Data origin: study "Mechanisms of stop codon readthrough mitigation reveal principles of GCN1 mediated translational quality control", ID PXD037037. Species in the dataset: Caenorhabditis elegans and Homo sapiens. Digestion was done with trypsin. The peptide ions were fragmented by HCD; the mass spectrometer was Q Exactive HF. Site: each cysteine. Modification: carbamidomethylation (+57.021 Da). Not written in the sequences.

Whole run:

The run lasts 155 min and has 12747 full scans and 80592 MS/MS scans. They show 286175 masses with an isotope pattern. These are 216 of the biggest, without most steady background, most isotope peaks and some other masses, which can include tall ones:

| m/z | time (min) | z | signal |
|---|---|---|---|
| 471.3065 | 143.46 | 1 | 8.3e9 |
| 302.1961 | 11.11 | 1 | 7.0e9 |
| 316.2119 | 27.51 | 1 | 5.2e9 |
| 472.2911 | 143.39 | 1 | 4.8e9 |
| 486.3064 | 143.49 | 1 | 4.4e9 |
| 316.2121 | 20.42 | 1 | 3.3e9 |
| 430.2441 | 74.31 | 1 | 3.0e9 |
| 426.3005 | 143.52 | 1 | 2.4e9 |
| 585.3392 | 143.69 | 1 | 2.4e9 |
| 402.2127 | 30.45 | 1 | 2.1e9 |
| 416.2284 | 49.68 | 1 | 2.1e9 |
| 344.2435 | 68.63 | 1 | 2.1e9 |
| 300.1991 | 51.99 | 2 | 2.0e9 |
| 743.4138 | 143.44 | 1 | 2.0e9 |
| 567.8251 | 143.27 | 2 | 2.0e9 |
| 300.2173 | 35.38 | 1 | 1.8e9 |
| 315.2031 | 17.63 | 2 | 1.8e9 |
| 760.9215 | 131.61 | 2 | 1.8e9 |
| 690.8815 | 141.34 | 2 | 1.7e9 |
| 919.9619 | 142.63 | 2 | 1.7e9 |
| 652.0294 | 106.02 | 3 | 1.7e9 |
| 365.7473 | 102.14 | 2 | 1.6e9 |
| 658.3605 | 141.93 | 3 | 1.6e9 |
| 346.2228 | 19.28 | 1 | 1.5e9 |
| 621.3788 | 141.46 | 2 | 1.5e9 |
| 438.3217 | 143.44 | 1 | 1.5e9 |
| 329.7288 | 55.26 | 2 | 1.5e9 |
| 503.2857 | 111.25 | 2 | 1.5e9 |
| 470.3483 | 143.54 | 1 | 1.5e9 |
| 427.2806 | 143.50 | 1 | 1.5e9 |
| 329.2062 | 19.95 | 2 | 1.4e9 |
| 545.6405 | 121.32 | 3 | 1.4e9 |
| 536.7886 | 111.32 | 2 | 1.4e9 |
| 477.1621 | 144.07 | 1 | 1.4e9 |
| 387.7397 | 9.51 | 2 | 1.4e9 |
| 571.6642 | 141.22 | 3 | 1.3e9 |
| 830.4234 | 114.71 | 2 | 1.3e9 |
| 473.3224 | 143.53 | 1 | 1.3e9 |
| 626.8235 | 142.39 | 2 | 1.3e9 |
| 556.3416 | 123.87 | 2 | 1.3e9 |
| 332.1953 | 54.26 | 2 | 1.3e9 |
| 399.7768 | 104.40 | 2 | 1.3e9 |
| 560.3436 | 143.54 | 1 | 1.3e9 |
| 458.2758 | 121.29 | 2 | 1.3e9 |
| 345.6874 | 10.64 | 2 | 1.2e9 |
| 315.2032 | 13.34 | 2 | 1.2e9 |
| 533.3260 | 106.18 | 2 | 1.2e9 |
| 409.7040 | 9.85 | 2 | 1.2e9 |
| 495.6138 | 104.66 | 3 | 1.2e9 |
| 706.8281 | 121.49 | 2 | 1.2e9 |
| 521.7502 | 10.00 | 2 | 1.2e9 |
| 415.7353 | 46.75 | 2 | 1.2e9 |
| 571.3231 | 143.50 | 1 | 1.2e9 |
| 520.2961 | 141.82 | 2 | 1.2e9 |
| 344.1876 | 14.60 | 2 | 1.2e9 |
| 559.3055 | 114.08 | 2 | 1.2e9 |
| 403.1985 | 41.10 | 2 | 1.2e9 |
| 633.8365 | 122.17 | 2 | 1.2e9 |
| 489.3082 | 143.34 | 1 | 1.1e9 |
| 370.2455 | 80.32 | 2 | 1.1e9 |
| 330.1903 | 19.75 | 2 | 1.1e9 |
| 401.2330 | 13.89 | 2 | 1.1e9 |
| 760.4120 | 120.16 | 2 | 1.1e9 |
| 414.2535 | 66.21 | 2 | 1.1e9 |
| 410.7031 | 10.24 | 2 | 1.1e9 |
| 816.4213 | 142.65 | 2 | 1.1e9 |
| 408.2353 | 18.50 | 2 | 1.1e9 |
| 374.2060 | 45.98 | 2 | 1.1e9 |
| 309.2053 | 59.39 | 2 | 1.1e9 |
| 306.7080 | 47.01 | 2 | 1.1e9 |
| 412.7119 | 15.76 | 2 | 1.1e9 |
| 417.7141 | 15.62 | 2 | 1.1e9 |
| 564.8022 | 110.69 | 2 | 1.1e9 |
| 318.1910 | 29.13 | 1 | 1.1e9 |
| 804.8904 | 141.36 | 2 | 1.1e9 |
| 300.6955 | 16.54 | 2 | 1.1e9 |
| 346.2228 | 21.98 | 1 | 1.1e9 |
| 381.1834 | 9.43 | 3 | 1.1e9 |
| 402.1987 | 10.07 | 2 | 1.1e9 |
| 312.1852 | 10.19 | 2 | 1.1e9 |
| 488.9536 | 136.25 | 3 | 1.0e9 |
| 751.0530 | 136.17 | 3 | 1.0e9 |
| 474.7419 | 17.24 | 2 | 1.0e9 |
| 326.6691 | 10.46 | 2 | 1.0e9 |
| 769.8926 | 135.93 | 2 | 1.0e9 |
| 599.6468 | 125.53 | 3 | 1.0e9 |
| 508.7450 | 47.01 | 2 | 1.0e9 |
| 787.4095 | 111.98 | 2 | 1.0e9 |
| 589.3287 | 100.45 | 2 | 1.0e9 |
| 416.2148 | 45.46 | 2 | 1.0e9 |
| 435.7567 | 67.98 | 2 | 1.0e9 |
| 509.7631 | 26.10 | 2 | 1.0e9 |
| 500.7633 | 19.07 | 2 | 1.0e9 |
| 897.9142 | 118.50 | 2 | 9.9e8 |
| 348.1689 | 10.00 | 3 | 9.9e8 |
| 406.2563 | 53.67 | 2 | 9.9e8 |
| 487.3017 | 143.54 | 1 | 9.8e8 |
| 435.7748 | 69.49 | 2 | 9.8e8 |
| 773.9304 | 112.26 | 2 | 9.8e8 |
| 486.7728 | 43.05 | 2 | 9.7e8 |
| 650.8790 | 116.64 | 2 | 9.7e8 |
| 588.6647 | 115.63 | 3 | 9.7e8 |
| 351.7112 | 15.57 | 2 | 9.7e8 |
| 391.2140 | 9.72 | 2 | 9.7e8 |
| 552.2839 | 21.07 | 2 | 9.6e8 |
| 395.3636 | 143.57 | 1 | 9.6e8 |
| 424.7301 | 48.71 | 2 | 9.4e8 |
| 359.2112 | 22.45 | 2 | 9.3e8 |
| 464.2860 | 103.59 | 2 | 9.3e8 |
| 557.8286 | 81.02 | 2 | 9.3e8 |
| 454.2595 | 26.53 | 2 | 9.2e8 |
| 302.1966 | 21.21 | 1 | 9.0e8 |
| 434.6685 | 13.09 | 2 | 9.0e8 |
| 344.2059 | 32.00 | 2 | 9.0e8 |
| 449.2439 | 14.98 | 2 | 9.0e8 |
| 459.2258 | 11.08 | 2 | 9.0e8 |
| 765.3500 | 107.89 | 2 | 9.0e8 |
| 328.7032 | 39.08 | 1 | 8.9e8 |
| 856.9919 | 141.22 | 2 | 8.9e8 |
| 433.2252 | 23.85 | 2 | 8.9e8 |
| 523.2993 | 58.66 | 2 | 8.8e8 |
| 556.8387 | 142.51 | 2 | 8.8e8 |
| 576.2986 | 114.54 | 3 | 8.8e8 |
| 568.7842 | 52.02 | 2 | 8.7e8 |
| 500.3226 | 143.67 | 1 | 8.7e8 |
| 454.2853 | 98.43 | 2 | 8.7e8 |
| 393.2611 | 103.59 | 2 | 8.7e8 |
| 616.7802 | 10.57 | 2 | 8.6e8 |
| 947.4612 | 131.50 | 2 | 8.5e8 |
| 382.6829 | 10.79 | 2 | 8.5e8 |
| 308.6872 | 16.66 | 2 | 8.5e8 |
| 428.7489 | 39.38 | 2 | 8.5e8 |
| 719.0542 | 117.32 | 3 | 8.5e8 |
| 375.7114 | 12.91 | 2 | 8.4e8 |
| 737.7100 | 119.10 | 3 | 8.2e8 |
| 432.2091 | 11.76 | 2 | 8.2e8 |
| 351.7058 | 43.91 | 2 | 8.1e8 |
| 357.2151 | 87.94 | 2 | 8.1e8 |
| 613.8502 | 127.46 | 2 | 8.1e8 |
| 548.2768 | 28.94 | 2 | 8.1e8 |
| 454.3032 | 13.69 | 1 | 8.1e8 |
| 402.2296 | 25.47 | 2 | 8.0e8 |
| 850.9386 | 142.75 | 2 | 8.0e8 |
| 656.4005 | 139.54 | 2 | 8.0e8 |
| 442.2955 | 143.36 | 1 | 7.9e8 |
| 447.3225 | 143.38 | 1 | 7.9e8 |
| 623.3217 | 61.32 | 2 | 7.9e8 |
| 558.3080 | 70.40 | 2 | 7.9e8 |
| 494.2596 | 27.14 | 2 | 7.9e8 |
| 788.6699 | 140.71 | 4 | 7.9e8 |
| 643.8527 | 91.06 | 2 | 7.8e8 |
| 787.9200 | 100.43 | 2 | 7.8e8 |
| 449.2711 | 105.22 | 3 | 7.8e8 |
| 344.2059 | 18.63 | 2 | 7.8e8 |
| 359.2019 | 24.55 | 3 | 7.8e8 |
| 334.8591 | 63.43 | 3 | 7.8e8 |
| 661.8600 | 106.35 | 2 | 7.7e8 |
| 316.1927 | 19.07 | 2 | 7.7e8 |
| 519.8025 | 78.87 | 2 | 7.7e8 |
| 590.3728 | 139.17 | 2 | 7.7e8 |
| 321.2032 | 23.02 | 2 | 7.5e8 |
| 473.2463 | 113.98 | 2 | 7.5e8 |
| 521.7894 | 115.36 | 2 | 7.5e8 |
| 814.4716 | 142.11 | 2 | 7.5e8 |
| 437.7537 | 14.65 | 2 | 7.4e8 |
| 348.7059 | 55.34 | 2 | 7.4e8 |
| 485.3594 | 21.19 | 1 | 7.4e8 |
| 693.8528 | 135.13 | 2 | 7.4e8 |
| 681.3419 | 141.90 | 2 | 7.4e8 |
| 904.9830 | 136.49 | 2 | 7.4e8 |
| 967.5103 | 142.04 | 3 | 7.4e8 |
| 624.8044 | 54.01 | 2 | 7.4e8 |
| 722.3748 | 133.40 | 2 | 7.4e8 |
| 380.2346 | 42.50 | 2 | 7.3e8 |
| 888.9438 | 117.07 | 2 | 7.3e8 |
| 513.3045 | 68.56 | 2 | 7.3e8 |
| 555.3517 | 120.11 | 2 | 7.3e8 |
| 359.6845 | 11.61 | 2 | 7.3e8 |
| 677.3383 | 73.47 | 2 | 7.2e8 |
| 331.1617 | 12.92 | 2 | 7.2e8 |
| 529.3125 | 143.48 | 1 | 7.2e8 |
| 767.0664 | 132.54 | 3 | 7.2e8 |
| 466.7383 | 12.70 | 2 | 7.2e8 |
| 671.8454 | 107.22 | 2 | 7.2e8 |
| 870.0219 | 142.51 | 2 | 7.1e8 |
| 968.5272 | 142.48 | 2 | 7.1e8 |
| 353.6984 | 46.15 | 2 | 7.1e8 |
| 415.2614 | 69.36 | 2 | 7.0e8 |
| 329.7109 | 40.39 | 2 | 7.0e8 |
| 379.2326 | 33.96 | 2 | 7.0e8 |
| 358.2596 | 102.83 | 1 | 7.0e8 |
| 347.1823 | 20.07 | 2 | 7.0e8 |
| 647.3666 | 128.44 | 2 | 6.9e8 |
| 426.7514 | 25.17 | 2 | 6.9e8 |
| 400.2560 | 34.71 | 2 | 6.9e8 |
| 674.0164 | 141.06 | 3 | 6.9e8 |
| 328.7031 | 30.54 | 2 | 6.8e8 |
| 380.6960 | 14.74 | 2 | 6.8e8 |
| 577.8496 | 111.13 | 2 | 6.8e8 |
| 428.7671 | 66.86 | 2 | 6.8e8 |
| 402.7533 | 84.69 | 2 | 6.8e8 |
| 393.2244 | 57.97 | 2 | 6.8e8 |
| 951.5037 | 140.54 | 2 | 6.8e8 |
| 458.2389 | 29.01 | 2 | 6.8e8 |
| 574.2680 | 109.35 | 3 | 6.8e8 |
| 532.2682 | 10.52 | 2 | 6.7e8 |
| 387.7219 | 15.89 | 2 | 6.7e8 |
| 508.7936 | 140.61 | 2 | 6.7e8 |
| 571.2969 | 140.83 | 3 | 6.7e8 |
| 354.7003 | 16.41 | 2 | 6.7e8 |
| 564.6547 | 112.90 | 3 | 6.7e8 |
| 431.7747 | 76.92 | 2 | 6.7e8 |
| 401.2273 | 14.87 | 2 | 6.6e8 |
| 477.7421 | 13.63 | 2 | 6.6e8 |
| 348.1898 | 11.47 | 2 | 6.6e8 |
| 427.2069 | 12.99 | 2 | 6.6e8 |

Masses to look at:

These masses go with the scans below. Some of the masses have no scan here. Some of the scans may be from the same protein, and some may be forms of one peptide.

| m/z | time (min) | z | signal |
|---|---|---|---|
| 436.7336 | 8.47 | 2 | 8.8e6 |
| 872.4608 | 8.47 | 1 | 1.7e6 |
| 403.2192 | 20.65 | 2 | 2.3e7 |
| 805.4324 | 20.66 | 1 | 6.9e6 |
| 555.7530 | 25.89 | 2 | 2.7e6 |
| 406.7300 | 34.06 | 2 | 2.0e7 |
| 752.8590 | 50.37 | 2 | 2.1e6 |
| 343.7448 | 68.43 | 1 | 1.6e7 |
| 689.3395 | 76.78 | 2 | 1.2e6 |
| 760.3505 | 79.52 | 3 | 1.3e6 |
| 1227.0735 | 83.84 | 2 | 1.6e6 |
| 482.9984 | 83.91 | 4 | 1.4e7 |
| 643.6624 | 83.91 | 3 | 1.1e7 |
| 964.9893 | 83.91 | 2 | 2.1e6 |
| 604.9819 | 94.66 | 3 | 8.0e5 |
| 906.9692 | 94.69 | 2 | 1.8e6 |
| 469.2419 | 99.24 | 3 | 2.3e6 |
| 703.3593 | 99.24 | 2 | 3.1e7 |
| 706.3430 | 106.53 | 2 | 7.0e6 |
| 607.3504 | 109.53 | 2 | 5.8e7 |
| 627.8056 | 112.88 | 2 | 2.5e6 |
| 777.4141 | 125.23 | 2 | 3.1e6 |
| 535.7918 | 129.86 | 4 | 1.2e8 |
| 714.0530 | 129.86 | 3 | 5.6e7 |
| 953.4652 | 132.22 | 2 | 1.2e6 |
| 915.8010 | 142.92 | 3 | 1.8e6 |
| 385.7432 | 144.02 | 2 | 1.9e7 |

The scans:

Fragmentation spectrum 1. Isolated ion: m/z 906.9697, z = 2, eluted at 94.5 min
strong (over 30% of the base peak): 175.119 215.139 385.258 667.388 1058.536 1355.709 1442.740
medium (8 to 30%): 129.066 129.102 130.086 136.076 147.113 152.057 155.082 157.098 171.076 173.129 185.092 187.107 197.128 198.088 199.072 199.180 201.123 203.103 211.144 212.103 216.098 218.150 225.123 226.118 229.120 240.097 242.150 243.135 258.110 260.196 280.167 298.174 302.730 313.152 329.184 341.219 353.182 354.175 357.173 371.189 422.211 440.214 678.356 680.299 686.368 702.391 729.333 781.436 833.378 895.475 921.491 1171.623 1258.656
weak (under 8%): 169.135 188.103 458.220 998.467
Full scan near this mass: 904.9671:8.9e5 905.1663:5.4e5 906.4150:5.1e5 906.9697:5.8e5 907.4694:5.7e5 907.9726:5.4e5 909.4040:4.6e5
Peptide: ELQSPSIYNNPNAPIR
Reliability: 99%
From: 39S ribosomal protein L1, mitochondrial (mrpl-1, Q7KPW7)
Annotated peaks:
ion	m/z
immonium Y	136.076
int SP-CO	157.098
int SI-CO	173.129
y1+	175.119
int SP	185.092
int QS-CO	188.103
int QS-H2O	198.088
int SI	201.123
int PI	211.144
int NP	212.103
a2+	215.139
int QS	216.098
b2-H2O+	225.123
int LQ	242.150
b2+	243.135
int PSI-H2O	280.167
int PSI	298.174
int QSP	313.152
int LQS	329.184
b3-H2O+	353.182
b3+	371.189
y3+	385.258
b4-H2O+	440.214
b4+	458.220
y6+	667.388
y12++	678.356
y7+	781.436
y8+	895.475
y9+	1058.536
y10+	1171.623
y11+	1258.656
y12+	1355.709
y13+	1442.740

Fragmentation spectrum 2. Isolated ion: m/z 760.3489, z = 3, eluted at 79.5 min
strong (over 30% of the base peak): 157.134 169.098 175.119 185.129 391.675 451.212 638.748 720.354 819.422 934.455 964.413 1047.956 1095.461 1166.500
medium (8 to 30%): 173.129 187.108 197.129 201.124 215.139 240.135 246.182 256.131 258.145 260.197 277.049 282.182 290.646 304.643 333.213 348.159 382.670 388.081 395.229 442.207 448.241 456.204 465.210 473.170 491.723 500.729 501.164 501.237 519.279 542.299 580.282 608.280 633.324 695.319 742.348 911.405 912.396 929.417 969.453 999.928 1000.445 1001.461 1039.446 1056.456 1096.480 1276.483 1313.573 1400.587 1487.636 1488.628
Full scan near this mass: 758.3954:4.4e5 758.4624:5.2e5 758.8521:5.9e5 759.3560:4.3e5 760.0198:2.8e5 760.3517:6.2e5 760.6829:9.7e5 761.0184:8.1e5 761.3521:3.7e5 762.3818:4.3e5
Peptide: unassigned

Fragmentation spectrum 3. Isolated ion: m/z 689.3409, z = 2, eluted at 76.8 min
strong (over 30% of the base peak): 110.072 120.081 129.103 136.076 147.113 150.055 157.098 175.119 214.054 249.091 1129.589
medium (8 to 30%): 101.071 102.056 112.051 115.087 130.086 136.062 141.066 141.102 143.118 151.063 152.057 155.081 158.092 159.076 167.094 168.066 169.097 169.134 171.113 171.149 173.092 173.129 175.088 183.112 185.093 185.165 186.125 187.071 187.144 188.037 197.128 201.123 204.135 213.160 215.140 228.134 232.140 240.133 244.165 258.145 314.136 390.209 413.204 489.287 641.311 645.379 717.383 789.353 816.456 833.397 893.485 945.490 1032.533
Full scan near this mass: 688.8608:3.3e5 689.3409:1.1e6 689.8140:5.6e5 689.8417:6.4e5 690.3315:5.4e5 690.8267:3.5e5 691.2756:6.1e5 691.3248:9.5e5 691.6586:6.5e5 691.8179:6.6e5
Peptide: TM[Oxidation]PSEVLDVTNR
Reliability: 99%
From: Eukaryotic initiation factor 4A (inf-1, P27639)
Annotated peaks:
ion	m/z
immonium E	102.056
y1-NH3+	158.092
y1+	175.119
b2-CH4SO+	185.093
b2+	249.091
int PSE	314.136
y3+	390.209
int PSEV	413.204
y4+	489.287
int PSEVLD	641.311
y6+	717.383
y7+	816.456
y8+	945.490
y9+	1032.533
y10+	1129.589

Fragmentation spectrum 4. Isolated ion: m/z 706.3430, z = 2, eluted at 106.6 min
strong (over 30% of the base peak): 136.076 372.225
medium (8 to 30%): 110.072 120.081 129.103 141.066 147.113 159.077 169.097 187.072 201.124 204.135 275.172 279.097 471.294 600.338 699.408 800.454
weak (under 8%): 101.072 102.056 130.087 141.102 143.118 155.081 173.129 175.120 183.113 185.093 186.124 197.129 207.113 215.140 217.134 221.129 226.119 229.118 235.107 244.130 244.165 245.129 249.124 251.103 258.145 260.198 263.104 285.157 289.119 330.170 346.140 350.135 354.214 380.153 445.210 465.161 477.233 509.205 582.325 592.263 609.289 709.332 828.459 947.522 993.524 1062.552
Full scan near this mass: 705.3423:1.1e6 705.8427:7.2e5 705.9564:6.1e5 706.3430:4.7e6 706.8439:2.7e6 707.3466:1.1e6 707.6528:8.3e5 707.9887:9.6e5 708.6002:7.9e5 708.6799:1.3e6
Peptide: GEYDFTVEVPAGK
Reliability: 99%
From: GOLD domain-containing protein (tmed-1, Q21336)
Annotated peaks:
ion	m/z
immonium E	102.056
immonium F	120.081
y1-H2O+	129.103
y1-NH3+	130.087
immonium Y	136.076
int PA-CO	141.102
y1+	147.113
a2+	159.077
int PA	169.097
int TV-CO	173.129
int TV-H2O	183.113
y2-H2O+	186.124
b2+	187.072
int VP	197.129
int TV	201.124
y2+	204.135
int FT-CO	221.129
int PAG	226.119
int VE	229.118
int DF-CO	235.107
int FT	249.124
int YD-CO	251.103
y3-NH3+	258.145
int DF	263.104
y3+	275.172
int YD	279.097
b3+	350.135
y4-H2O+	354.214
y4+	372.225
b4+	465.161
y5+	471.294
int FTVE	477.233
y6-H2O+	582.325
y6+	600.338
y7+	699.408
y8+	800.454
y9+	947.522
y10+	1062.552

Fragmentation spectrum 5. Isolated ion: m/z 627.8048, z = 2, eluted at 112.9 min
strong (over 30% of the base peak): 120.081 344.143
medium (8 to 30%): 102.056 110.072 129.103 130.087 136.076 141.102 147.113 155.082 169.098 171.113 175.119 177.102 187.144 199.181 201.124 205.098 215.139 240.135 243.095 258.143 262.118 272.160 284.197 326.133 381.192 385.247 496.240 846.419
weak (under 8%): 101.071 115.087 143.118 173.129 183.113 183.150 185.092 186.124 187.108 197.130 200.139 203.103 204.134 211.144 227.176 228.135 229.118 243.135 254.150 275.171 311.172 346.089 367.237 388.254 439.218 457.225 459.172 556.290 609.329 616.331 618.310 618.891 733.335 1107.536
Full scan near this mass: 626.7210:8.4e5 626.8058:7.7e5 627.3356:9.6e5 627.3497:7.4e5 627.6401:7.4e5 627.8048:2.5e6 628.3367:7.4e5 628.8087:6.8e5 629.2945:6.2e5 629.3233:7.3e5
Peptide: FGGFLDDDLQK
Reliability: 99%
From: FACT complex subunit ssrp1-B (hmg-3, O01683)
Annotated peaks:
ion	m/z
immonium Q	101.071
immonium F	120.081
y1-H2O+	129.103
y1-NH3+	130.087
y1+	147.113
a2+	177.102
b2+	205.098
y2-NH3+	258.143
b3+	262.118
y2+	275.171
int LDD	344.143
int DDD	346.089
y3+	388.254
int LDDD	459.172
y5+	618.310
y6+	733.335
y7+	846.419
y10+	1107.536

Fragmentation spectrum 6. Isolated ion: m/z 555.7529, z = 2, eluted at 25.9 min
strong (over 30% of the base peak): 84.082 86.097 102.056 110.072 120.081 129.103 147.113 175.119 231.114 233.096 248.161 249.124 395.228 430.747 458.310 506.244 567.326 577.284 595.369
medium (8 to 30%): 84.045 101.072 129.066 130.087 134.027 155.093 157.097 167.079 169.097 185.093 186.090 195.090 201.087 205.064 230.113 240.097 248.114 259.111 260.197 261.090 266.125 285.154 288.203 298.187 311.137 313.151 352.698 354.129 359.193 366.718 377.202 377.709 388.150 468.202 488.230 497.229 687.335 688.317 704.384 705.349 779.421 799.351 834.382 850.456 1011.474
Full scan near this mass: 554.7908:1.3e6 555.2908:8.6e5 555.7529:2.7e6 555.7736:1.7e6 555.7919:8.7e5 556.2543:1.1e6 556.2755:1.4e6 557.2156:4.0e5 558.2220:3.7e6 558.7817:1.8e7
Peptide: EFEQAEETK
Reliability: 99%
From: Luc7-like protein 3 (luc-7l3, Q8ITY5)
Annotated peaks:
ion	m/z
immonium E-H2O	84.045
immonium K-NH3	84.082
immonium Q	101.072
a1+	102.056
immonium F	120.081
y1-H2O+	129.103
y1-NH3+	130.087
y1+	147.113
y2+	248.161
a2+	249.124
b2-H2O+	259.111
y3-H2O+	359.193
y3+	377.202
b3-H2O+	388.150
y4-H2O+	488.230
y4+	506.244
y5+	577.284
y6-H2O+	687.335
y6-NH3+	688.317
y6+	705.349
y7+	834.382

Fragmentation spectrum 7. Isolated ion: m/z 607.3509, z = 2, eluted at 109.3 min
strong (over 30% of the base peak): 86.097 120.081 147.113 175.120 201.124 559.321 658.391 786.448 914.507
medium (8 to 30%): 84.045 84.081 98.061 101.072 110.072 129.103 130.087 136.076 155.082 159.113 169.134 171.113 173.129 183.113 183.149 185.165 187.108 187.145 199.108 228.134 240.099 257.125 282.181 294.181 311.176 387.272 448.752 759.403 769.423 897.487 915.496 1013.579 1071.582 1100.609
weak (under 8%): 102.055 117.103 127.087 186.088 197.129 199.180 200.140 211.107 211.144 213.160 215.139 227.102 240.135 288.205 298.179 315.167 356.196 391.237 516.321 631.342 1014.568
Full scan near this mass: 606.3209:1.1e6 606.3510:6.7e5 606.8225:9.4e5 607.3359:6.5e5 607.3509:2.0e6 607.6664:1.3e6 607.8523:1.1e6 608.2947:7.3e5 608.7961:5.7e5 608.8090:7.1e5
Peptide: ISVQQVGDVLR
Reliability: 99%
From: Myosin-2 essential light chain (mlc-5, Q9XVI9)
Annotated peaks:
ion	m/z
immonium Q-NH3	84.045
immonium L/I	86.097
immonium Q	101.072
int SV-CO	159.113
a2+	173.129
y1+	175.120
b2-H2O+	183.113
int VL-CO	185.165
int SV	187.108
int VQ-CO	200.140
b2+	201.124
int VL	213.160
int VQ	228.134
int QQ	257.125
b3-H2O+	282.181
y2+	288.205
int SVQ	315.167
int VQQ	356.196
y3+	387.272
y8-H2O++	448.752
y5+	559.321
y6+	658.391
y7-NH3+	769.423
y7+	786.448
y8-NH3+	897.487
y8+	914.507
y9+	1013.579
y10+	1100.609

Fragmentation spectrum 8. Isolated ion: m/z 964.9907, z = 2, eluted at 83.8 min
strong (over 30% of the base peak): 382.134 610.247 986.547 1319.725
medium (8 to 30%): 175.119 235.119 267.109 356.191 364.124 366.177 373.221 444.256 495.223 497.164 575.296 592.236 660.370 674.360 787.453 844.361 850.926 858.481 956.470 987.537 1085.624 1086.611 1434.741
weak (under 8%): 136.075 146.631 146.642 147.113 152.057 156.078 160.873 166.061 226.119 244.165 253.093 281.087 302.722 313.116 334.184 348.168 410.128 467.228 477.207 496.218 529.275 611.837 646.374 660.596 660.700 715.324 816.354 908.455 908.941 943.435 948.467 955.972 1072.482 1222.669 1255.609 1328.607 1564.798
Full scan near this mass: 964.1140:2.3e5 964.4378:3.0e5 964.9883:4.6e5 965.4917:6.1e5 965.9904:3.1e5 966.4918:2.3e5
Peptide: IDHEDPHVQALVMAPTR
Reliability: 99%
From: Eukaryotic initiation factor 4A (inf-1, P27639)
Annotated peaks:
ion	m/z
y1+	175.119
int PH	235.119
int DH	253.093
int HE	267.109
b3-H2O+	348.168
y3-NH3+	356.191
int DHE-H2O	364.124
b3+	366.177
y3+	373.221
int DHE	382.134
y4+	444.256
a4+	467.228
b4-H2O+	477.207
b4+	495.223
int DHED	497.164
y5+	575.296
b5-H2O+	592.236
b5+	610.247
y11++	611.837
y12++	660.370
y6+	674.360
y7+	787.453
b7+	844.361
y15++	850.926
y8+	858.481
y16++	908.455
b8+	943.435
parent-H2O++	955.972
parent-NH3++	956.470
y9+	986.547
y10+	1085.624
y11+	1222.669
b11+	1255.609
y12+	1319.725
y13+	1434.741

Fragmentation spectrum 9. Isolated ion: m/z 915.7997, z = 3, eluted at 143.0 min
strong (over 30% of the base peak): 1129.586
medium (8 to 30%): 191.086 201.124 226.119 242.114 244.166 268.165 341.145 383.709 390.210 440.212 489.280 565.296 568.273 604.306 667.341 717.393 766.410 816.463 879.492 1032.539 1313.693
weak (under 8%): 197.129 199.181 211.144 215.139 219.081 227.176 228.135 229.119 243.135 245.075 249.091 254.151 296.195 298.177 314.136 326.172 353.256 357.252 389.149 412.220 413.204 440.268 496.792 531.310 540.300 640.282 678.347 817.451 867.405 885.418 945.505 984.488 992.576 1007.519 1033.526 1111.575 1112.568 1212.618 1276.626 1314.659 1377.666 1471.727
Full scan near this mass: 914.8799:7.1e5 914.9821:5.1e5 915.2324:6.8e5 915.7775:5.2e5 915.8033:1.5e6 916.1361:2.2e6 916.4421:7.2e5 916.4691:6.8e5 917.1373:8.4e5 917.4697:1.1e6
Against scan 3, this peptide measures about 1367.71 Da heavier. Recurring here: scan 3's y3+, y4+, y6+, y7+, y8+, y9+ and y10+.
Peptide: SMPQDVQVVLLSATM[Oxidation]PSEVLDVTNR
Reliability: 99%
From: Eukaryotic initiation factor 4A (inf-1, P27639)
Annotated peaks:
ion	m/z
a2+	191.086
int LL-CO	199.181
int LS	201.124
b2+	219.081
int PQ	226.119
int LL	227.176
int VQ	228.135
int EV	229.119
int TM[Oxidation]	249.091
int PSE	314.136
int PQD	341.145
y3+	390.210
int PSEV	413.204
int PQDV	440.212
y4+	489.280
y10++	565.296
int PQDVQ	568.273
y5+	604.306
b6-H2O+	640.282
int PQDVQV	667.341
y6+	717.393
y7+	816.463
b8-H2O+	867.405
b8+	885.418
y8+	945.505
b9+	984.488
y9+	1032.539
y10-H2O+	1111.575
y10-NH3+	1112.568
y10+	1129.586
y11+	1276.626
y12+	1377.666

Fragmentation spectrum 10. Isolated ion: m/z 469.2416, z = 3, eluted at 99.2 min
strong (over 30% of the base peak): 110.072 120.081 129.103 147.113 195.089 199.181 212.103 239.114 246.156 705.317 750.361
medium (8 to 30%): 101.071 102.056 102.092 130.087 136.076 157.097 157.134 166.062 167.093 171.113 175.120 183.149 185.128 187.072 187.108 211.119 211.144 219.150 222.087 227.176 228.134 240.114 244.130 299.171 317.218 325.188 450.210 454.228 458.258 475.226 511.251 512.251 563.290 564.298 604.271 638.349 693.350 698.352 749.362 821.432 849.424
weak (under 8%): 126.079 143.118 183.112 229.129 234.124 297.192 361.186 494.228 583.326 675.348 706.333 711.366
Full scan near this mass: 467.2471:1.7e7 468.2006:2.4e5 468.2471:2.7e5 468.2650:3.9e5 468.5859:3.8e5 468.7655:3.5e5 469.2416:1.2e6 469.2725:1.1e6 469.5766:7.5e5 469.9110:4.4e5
Peptide: GVAINFVTENDAR
Reliability: 99%
From: Eukaryotic initiation factor 4A (inf-1, P27639)
Annotated peaks:
ion	m/z
immonium E	102.056
immonium F	120.081
a2+	129.103
b2+	157.097
y1+	175.120
b3+	228.134
y2-NH3+	229.129
y2+	246.156
int AIN	299.171
y3+	361.186
y4+	475.226
y5+	604.271
y6+	705.317

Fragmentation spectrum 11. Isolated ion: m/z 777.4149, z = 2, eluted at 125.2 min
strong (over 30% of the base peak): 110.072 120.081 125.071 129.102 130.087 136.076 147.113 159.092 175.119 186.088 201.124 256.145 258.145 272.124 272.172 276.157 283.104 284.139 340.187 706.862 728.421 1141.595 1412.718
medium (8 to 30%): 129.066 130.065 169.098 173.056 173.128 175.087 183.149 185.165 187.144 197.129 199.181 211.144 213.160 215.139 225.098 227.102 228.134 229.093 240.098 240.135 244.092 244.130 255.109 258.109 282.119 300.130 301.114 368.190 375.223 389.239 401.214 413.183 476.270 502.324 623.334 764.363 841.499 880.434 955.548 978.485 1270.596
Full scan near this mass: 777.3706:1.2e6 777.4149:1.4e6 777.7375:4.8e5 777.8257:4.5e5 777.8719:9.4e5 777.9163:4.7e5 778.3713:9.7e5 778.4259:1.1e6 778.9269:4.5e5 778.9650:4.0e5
Peptide: ANGGLGENLPELIEK
Reliability: 99%
From: 39S ribosomal protein L1, mitochondrial (mrpl-1, Q7KPW7)
Annotated peaks:
ion	m/z
y1-H2O+	129.102
y1-NH3+	130.087
y1+	147.113
b2+	186.088
b3-H2O+	225.098
int GGL	228.134
int NGG	229.093
y2-H2O+	258.145
y2+	276.157
b4-H2O+	282.119
b4-NH3+	283.104
b4+	300.130
int GEN	301.114
int LPE	340.187
y3+	389.239
y4+	502.324
y6+	728.421
y7+	841.499
y8+	955.548
y10+	1141.595

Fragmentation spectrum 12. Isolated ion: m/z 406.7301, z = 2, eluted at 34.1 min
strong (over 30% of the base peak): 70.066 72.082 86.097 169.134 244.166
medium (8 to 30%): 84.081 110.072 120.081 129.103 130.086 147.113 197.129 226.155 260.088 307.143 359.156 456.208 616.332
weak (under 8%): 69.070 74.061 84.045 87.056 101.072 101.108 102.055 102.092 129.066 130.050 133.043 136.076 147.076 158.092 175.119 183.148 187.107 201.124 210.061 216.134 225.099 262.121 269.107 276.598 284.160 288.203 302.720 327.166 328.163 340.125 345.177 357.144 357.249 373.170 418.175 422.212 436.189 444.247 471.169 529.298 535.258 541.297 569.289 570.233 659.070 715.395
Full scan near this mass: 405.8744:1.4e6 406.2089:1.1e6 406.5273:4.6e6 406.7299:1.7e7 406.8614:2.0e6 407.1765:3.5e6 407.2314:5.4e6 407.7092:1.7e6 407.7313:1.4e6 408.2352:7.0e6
Peptide: PVSGDIPK
Reliability: 80%
Could also be: GDSVPIPK (prob. 15%)
More than one peptide fits the precursor and some of the fragments.
Annotated peaks (best match):
ion	m/z
immonium P	70.066
immonium V	72.082
immonium K-NH3	84.081
immonium L/I	86.097
immonium K	101.108
y1-H2O+	129.103
y1-NH3+	130.086
y1+	147.113
a2+	169.134
int VS	187.107
b2+	197.129
y2-H2O+	226.155
y2+	244.166
int SGD	260.088
b3+	284.160
y3+	357.249
int VSGD	359.156
int SGDI	373.170
b5+	456.208
y5+	529.298
a6+	541.297
b6+	569.289
y6+	616.332
y7+	715.395

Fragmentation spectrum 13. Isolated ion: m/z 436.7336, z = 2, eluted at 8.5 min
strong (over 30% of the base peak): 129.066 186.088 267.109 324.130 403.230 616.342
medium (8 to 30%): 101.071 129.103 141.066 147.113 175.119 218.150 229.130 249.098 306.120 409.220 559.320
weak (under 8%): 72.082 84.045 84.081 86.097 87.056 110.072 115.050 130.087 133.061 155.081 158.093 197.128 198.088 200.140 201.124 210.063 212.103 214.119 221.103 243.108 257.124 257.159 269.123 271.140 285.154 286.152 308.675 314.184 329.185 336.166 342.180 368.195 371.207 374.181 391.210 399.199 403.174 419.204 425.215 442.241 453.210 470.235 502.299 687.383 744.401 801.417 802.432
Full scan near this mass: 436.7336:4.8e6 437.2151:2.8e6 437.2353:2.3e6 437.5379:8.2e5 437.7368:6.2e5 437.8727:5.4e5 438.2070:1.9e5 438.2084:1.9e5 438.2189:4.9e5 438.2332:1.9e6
Peptide: AGGAGGVGQAK
Reliability: 99%
From: Probable small nuclear ribonucleoprotein-associated protein B (snr-2, P91918)
Annotated peaks:
ion	m/z
immonium V	72.082
immonium Q-NH3	84.045
immonium K-NH3	84.081
int GG-CO	87.056
a2+	101.071
int GG	115.050
b2+	129.066
y1-H2O+	129.103
y1-NH3+	130.087
y1+	147.113
a3+	158.093
b3+	186.088
y2-H2O+	200.140
y2-NH3+	201.124
int GGV	214.119
y2+	218.150
a4+	229.130
int GGAG	243.108
b4+	257.124
int GGVG	271.140
int VGQ	285.154
y7++	308.675
y3-NH3+	329.185
int GVGQ	342.180
y4+	403.230
a7+	442.241
b7+	470.235
y5+	502.299
y6+	559.320
y7+	616.342
y8+	687.383
y9+	744.401
y10+	801.417

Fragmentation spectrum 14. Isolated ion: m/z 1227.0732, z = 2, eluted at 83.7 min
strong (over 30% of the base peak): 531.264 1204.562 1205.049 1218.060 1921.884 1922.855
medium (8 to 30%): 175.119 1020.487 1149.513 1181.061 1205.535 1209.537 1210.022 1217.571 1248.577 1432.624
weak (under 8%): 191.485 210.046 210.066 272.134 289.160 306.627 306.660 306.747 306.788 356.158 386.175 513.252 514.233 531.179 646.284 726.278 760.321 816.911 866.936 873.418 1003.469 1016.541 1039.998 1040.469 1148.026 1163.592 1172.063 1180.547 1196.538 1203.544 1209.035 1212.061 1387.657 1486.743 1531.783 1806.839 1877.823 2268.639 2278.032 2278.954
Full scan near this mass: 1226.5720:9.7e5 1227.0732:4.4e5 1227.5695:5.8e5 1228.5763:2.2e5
Peptide: TGSQGQ[Deamidated]CTQVRVEFINDQNNR with an M+1 precursor
Reliability: 70%
Could also be: TGSQGQCTQ[Deamidated]VRVEFINDQNNR with an M+1 precursor (prob. 15%); TGSQ[Deamidated]GQCTQVRVEFINDQNNR with an M+1 precursor (prob. 5%)
From: Small ribosomal subunit protein eS28 (rps-28, Q95Y04)
Annotated peaks (best match):
ion	m/z
y1+	175.119
y2-NH3+	272.134
y2+	289.160
b4-H2O+	356.158
y3-NH3+	386.175
y4-H2O+	513.252
y4-NH3+	514.233
y4+	531.264
y5+	646.284
y6+	760.321
y14++	866.936
y7+	873.418
y8-NH3+	1003.469
y8+	1020.487
y17++	1039.998
y9+	1149.513
parent-H2O++	1217.571
parent-NH3++	1218.060
y10+	1248.577
y11-NH3+	1387.657
b13+	1432.624
y12-NH3+	1486.743
b16+	1806.839
b17+	1921.884
b20+	2278.032

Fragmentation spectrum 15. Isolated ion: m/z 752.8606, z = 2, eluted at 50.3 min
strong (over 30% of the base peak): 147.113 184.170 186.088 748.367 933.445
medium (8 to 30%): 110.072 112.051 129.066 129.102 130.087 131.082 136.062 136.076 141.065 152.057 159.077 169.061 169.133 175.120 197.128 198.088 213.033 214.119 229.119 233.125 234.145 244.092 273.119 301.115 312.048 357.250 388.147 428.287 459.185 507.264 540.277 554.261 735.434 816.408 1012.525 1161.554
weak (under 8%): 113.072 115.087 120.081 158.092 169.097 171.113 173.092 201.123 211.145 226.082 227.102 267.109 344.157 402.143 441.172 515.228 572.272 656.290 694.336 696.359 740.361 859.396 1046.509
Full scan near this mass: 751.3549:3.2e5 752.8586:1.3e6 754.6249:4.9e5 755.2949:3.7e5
Peptide: ASGQDLGQPGSCLSK
Reliability: 99%
From: Collagen alpha-1(IV) chain (emb-9, P17139)
Annotated peaks:
ion	m/z
y1-H2O+	129.102
y1-NH3+	130.087
a2+	131.082
b2-H2O+	141.065
y1+	147.113
b2+	159.077
b3-H2O+	198.088
y2+	234.145
int SGQ	273.119
int GQD	301.115
b4+	344.157
int SGQD	388.147
int PGSC	402.143
b5-H2O+	441.172
b5+	459.185
y4+	507.264
int PGSCL	515.228
b6-H2O+	554.261
b6+	572.272
y7+	748.367
y8-NH3+	859.396
y9+	933.445
y11+	1161.554

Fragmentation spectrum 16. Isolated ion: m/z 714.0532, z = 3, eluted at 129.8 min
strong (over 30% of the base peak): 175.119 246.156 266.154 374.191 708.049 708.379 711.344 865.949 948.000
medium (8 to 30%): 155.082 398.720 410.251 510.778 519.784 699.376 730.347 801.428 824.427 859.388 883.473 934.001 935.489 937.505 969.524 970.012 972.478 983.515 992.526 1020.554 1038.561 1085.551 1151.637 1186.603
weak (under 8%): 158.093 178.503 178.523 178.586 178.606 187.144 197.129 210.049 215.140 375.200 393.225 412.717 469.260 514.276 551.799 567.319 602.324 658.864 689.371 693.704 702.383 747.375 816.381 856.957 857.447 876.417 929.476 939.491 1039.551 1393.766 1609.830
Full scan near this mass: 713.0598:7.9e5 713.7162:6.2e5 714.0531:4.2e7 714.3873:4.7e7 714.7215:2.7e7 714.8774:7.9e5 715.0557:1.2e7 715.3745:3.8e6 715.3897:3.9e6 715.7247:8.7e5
Peptide: GPVREGDILTLLESEREAR
Reliability: 99%
From: Small ribosomal subunit protein eS28 (rps-28, Q95Y04)
Annotated peaks:
ion	m/z
b2+	155.082
y1-NH3+	158.093
y1+	175.119
int LT-CO	187.144
int PV	197.129
int LT	215.140
y2+	246.156
y4++	266.154
y6++	374.191
y3+	375.200
b4-NH3+	393.225
b4+	410.251
b8++	412.717
b9++	469.260
b10-H2O++	510.778
y4-NH3+	514.276
b10++	519.784
y9++	551.799
b11-H2O++	567.319
y10++	602.324
y11++	658.864
parent-H2O+++	708.049
parent-NH3+++	708.379
b7+	711.344
y6-NH3+	730.347
y6+	747.375
y14++	801.428
b8+	824.427
y7-NH3+	859.388
y15++	865.949
y7+	876.417
b16++	883.473
y16-NH3++	935.489
b9+	937.505
b17-NH3++	939.491
b17++	948.000
y8-NH3+	972.478
b18++	983.515
b10-H2O+	1020.554
b10+	1038.561
y9-NH3+	1085.551
b11+	1151.637
y10-NH3+	1186.603
b13+	1393.766
b15+	1609.830

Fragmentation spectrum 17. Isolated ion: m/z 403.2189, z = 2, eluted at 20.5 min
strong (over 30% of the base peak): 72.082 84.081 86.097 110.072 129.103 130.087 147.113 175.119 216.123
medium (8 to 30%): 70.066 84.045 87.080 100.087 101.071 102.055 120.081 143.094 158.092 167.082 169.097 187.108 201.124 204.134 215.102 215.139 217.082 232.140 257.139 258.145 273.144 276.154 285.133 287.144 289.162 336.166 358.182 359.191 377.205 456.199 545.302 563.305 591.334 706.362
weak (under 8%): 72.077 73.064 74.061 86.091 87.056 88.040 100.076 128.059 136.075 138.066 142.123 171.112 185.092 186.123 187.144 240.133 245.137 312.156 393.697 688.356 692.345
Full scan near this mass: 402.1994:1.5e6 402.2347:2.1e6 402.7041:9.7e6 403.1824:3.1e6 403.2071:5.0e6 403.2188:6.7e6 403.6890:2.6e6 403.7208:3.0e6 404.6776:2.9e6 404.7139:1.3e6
Peptide: VDTLTEK
Reliability: 98%
From: Eukaryotic initiation factor 4A (inf-1, P27639)
Annotated peaks:
ion	m/z
immonium V	72.082
immonium T	74.061
immonium E-H2O	84.045
immonium K-NH3	84.081
immonium L/I	86.097
immonium D	88.040
immonium E	102.055
y1-H2O+	129.103
y1-NH3+	130.087
y1+	147.113
a2+	187.108
b2+	215.102
y2-H2O+	258.145
y2+	276.154
y3-H2O+	359.191
y3+	377.205
y5+	591.334
y6-H2O+	688.356
y6+	706.362

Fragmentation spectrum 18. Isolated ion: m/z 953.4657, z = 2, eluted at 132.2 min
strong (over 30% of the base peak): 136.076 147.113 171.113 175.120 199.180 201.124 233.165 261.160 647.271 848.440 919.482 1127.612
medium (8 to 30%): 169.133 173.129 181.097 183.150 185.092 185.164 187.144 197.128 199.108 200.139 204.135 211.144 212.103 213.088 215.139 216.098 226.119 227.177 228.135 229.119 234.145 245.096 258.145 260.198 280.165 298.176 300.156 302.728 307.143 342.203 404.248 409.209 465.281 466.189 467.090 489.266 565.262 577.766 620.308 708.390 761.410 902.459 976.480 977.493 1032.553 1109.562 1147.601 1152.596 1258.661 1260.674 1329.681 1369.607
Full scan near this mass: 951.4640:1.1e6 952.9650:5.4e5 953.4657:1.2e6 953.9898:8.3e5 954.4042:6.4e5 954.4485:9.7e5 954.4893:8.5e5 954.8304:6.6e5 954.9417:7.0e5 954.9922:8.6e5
Peptide: TPM[Oxidation]TEAMPPTVLAEICK with an M+1 precursor
Reliability: 70%
From: (3R)-3-hydroxyacyl-CoA dehydrogenase (dhs-25, Q19246), if the peptide is right
Annotated peaks:
ion	m/z
y1+	147.113
a2+	171.113
b2-H2O+	181.097
b2+	199.108
int PTV-H2O	280.165
int PTV	298.176
y2+	307.143
y5+	620.308
b6+	647.271
y10+	1127.612
y11+	1258.661
y12+	1329.681

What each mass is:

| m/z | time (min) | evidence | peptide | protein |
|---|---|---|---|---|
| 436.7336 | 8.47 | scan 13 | AGGAGGVGQAK | snr-2 |
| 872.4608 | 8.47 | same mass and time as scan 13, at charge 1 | AGGAGGVGQAK | snr-2 |
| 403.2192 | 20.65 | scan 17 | VDTLTEK | inf-1 |
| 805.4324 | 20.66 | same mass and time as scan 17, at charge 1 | VDTLTEK | inf-1 |
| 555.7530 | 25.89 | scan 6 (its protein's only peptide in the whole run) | EFEQAEETK | luc-7l3 (rests on one peptide) |
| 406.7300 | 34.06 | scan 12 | PVSGDIPK (uncertain) | - |
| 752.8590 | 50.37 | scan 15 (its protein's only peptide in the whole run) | ASGQDLGQPGSCLSK | emb-9 (rests on one peptide) |
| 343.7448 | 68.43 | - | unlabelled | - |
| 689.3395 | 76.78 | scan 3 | TM[Oxidation]PSEVLDVTNR | inf-1 |
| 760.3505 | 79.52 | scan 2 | unlabelled | - |
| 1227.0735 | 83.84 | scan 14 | TGSQGQ[Deamidated]CTQVRVEFINDQNNR with an M+1 precursor (uncertain) | rps-28 |
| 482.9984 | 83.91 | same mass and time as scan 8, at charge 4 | IDHEDPHVQALVMAPTR | inf-1 |
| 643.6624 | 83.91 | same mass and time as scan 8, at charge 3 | IDHEDPHVQALVMAPTR | inf-1 |
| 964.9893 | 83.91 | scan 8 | IDHEDPHVQALVMAPTR | inf-1 |
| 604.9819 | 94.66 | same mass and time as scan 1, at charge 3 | ELQSPSIYNNPNAPIR | mrpl-1 |
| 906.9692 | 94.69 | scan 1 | ELQSPSIYNNPNAPIR | mrpl-1 |
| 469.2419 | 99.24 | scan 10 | GVAINFVTENDAR | inf-1 |
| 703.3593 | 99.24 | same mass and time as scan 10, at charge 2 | GVAINFVTENDAR | inf-1 |
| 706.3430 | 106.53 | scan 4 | GEYDFTVEVPAGK | tmed-1 |
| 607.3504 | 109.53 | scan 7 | ISVQQVGDVLR | mlc-5 |
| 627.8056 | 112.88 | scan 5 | FGGFLDDDLQK | hmg-3 |
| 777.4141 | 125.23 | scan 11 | ANGGLGENLPELIEK | mrpl-1 |
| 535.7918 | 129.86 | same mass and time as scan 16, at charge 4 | GPVREGDILTLLESEREAR | rps-28 |
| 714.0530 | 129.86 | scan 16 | GPVREGDILTLLESEREAR | rps-28 |
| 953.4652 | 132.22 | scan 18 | TPM[Oxidation]TEAMPPTVLAEICK with an M+1 precursor (uncertain) | dhs-25, if the peptide is right |
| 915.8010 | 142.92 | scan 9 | SMPQDVQVVLLSATM[Oxidation]PSEVLDVTNR | inf-1 |
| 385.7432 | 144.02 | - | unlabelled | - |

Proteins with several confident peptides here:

- Scans 1 and 11: 2 peptides of 39S ribosomal protein L1, mitochondrial (mrpl-1, Q7KPW7). These scans cover residues 123-138 and 243-257 of its 377 residues.
- Scans 3, 8, 9, 10 and 17: 5 peptides of Eukaryotic initiation factor 4A (inf-1, P27639). These scans cover residues 91-107, 198-222, 281-287 and 366-378 of its 402 residues.
- Scans 14 and 16: 2 peptides of Small ribosomal subunit protein eS28 (rps-28, Q95Y04). These scans cover residues 16-36 and 44-62 of its 65 residues.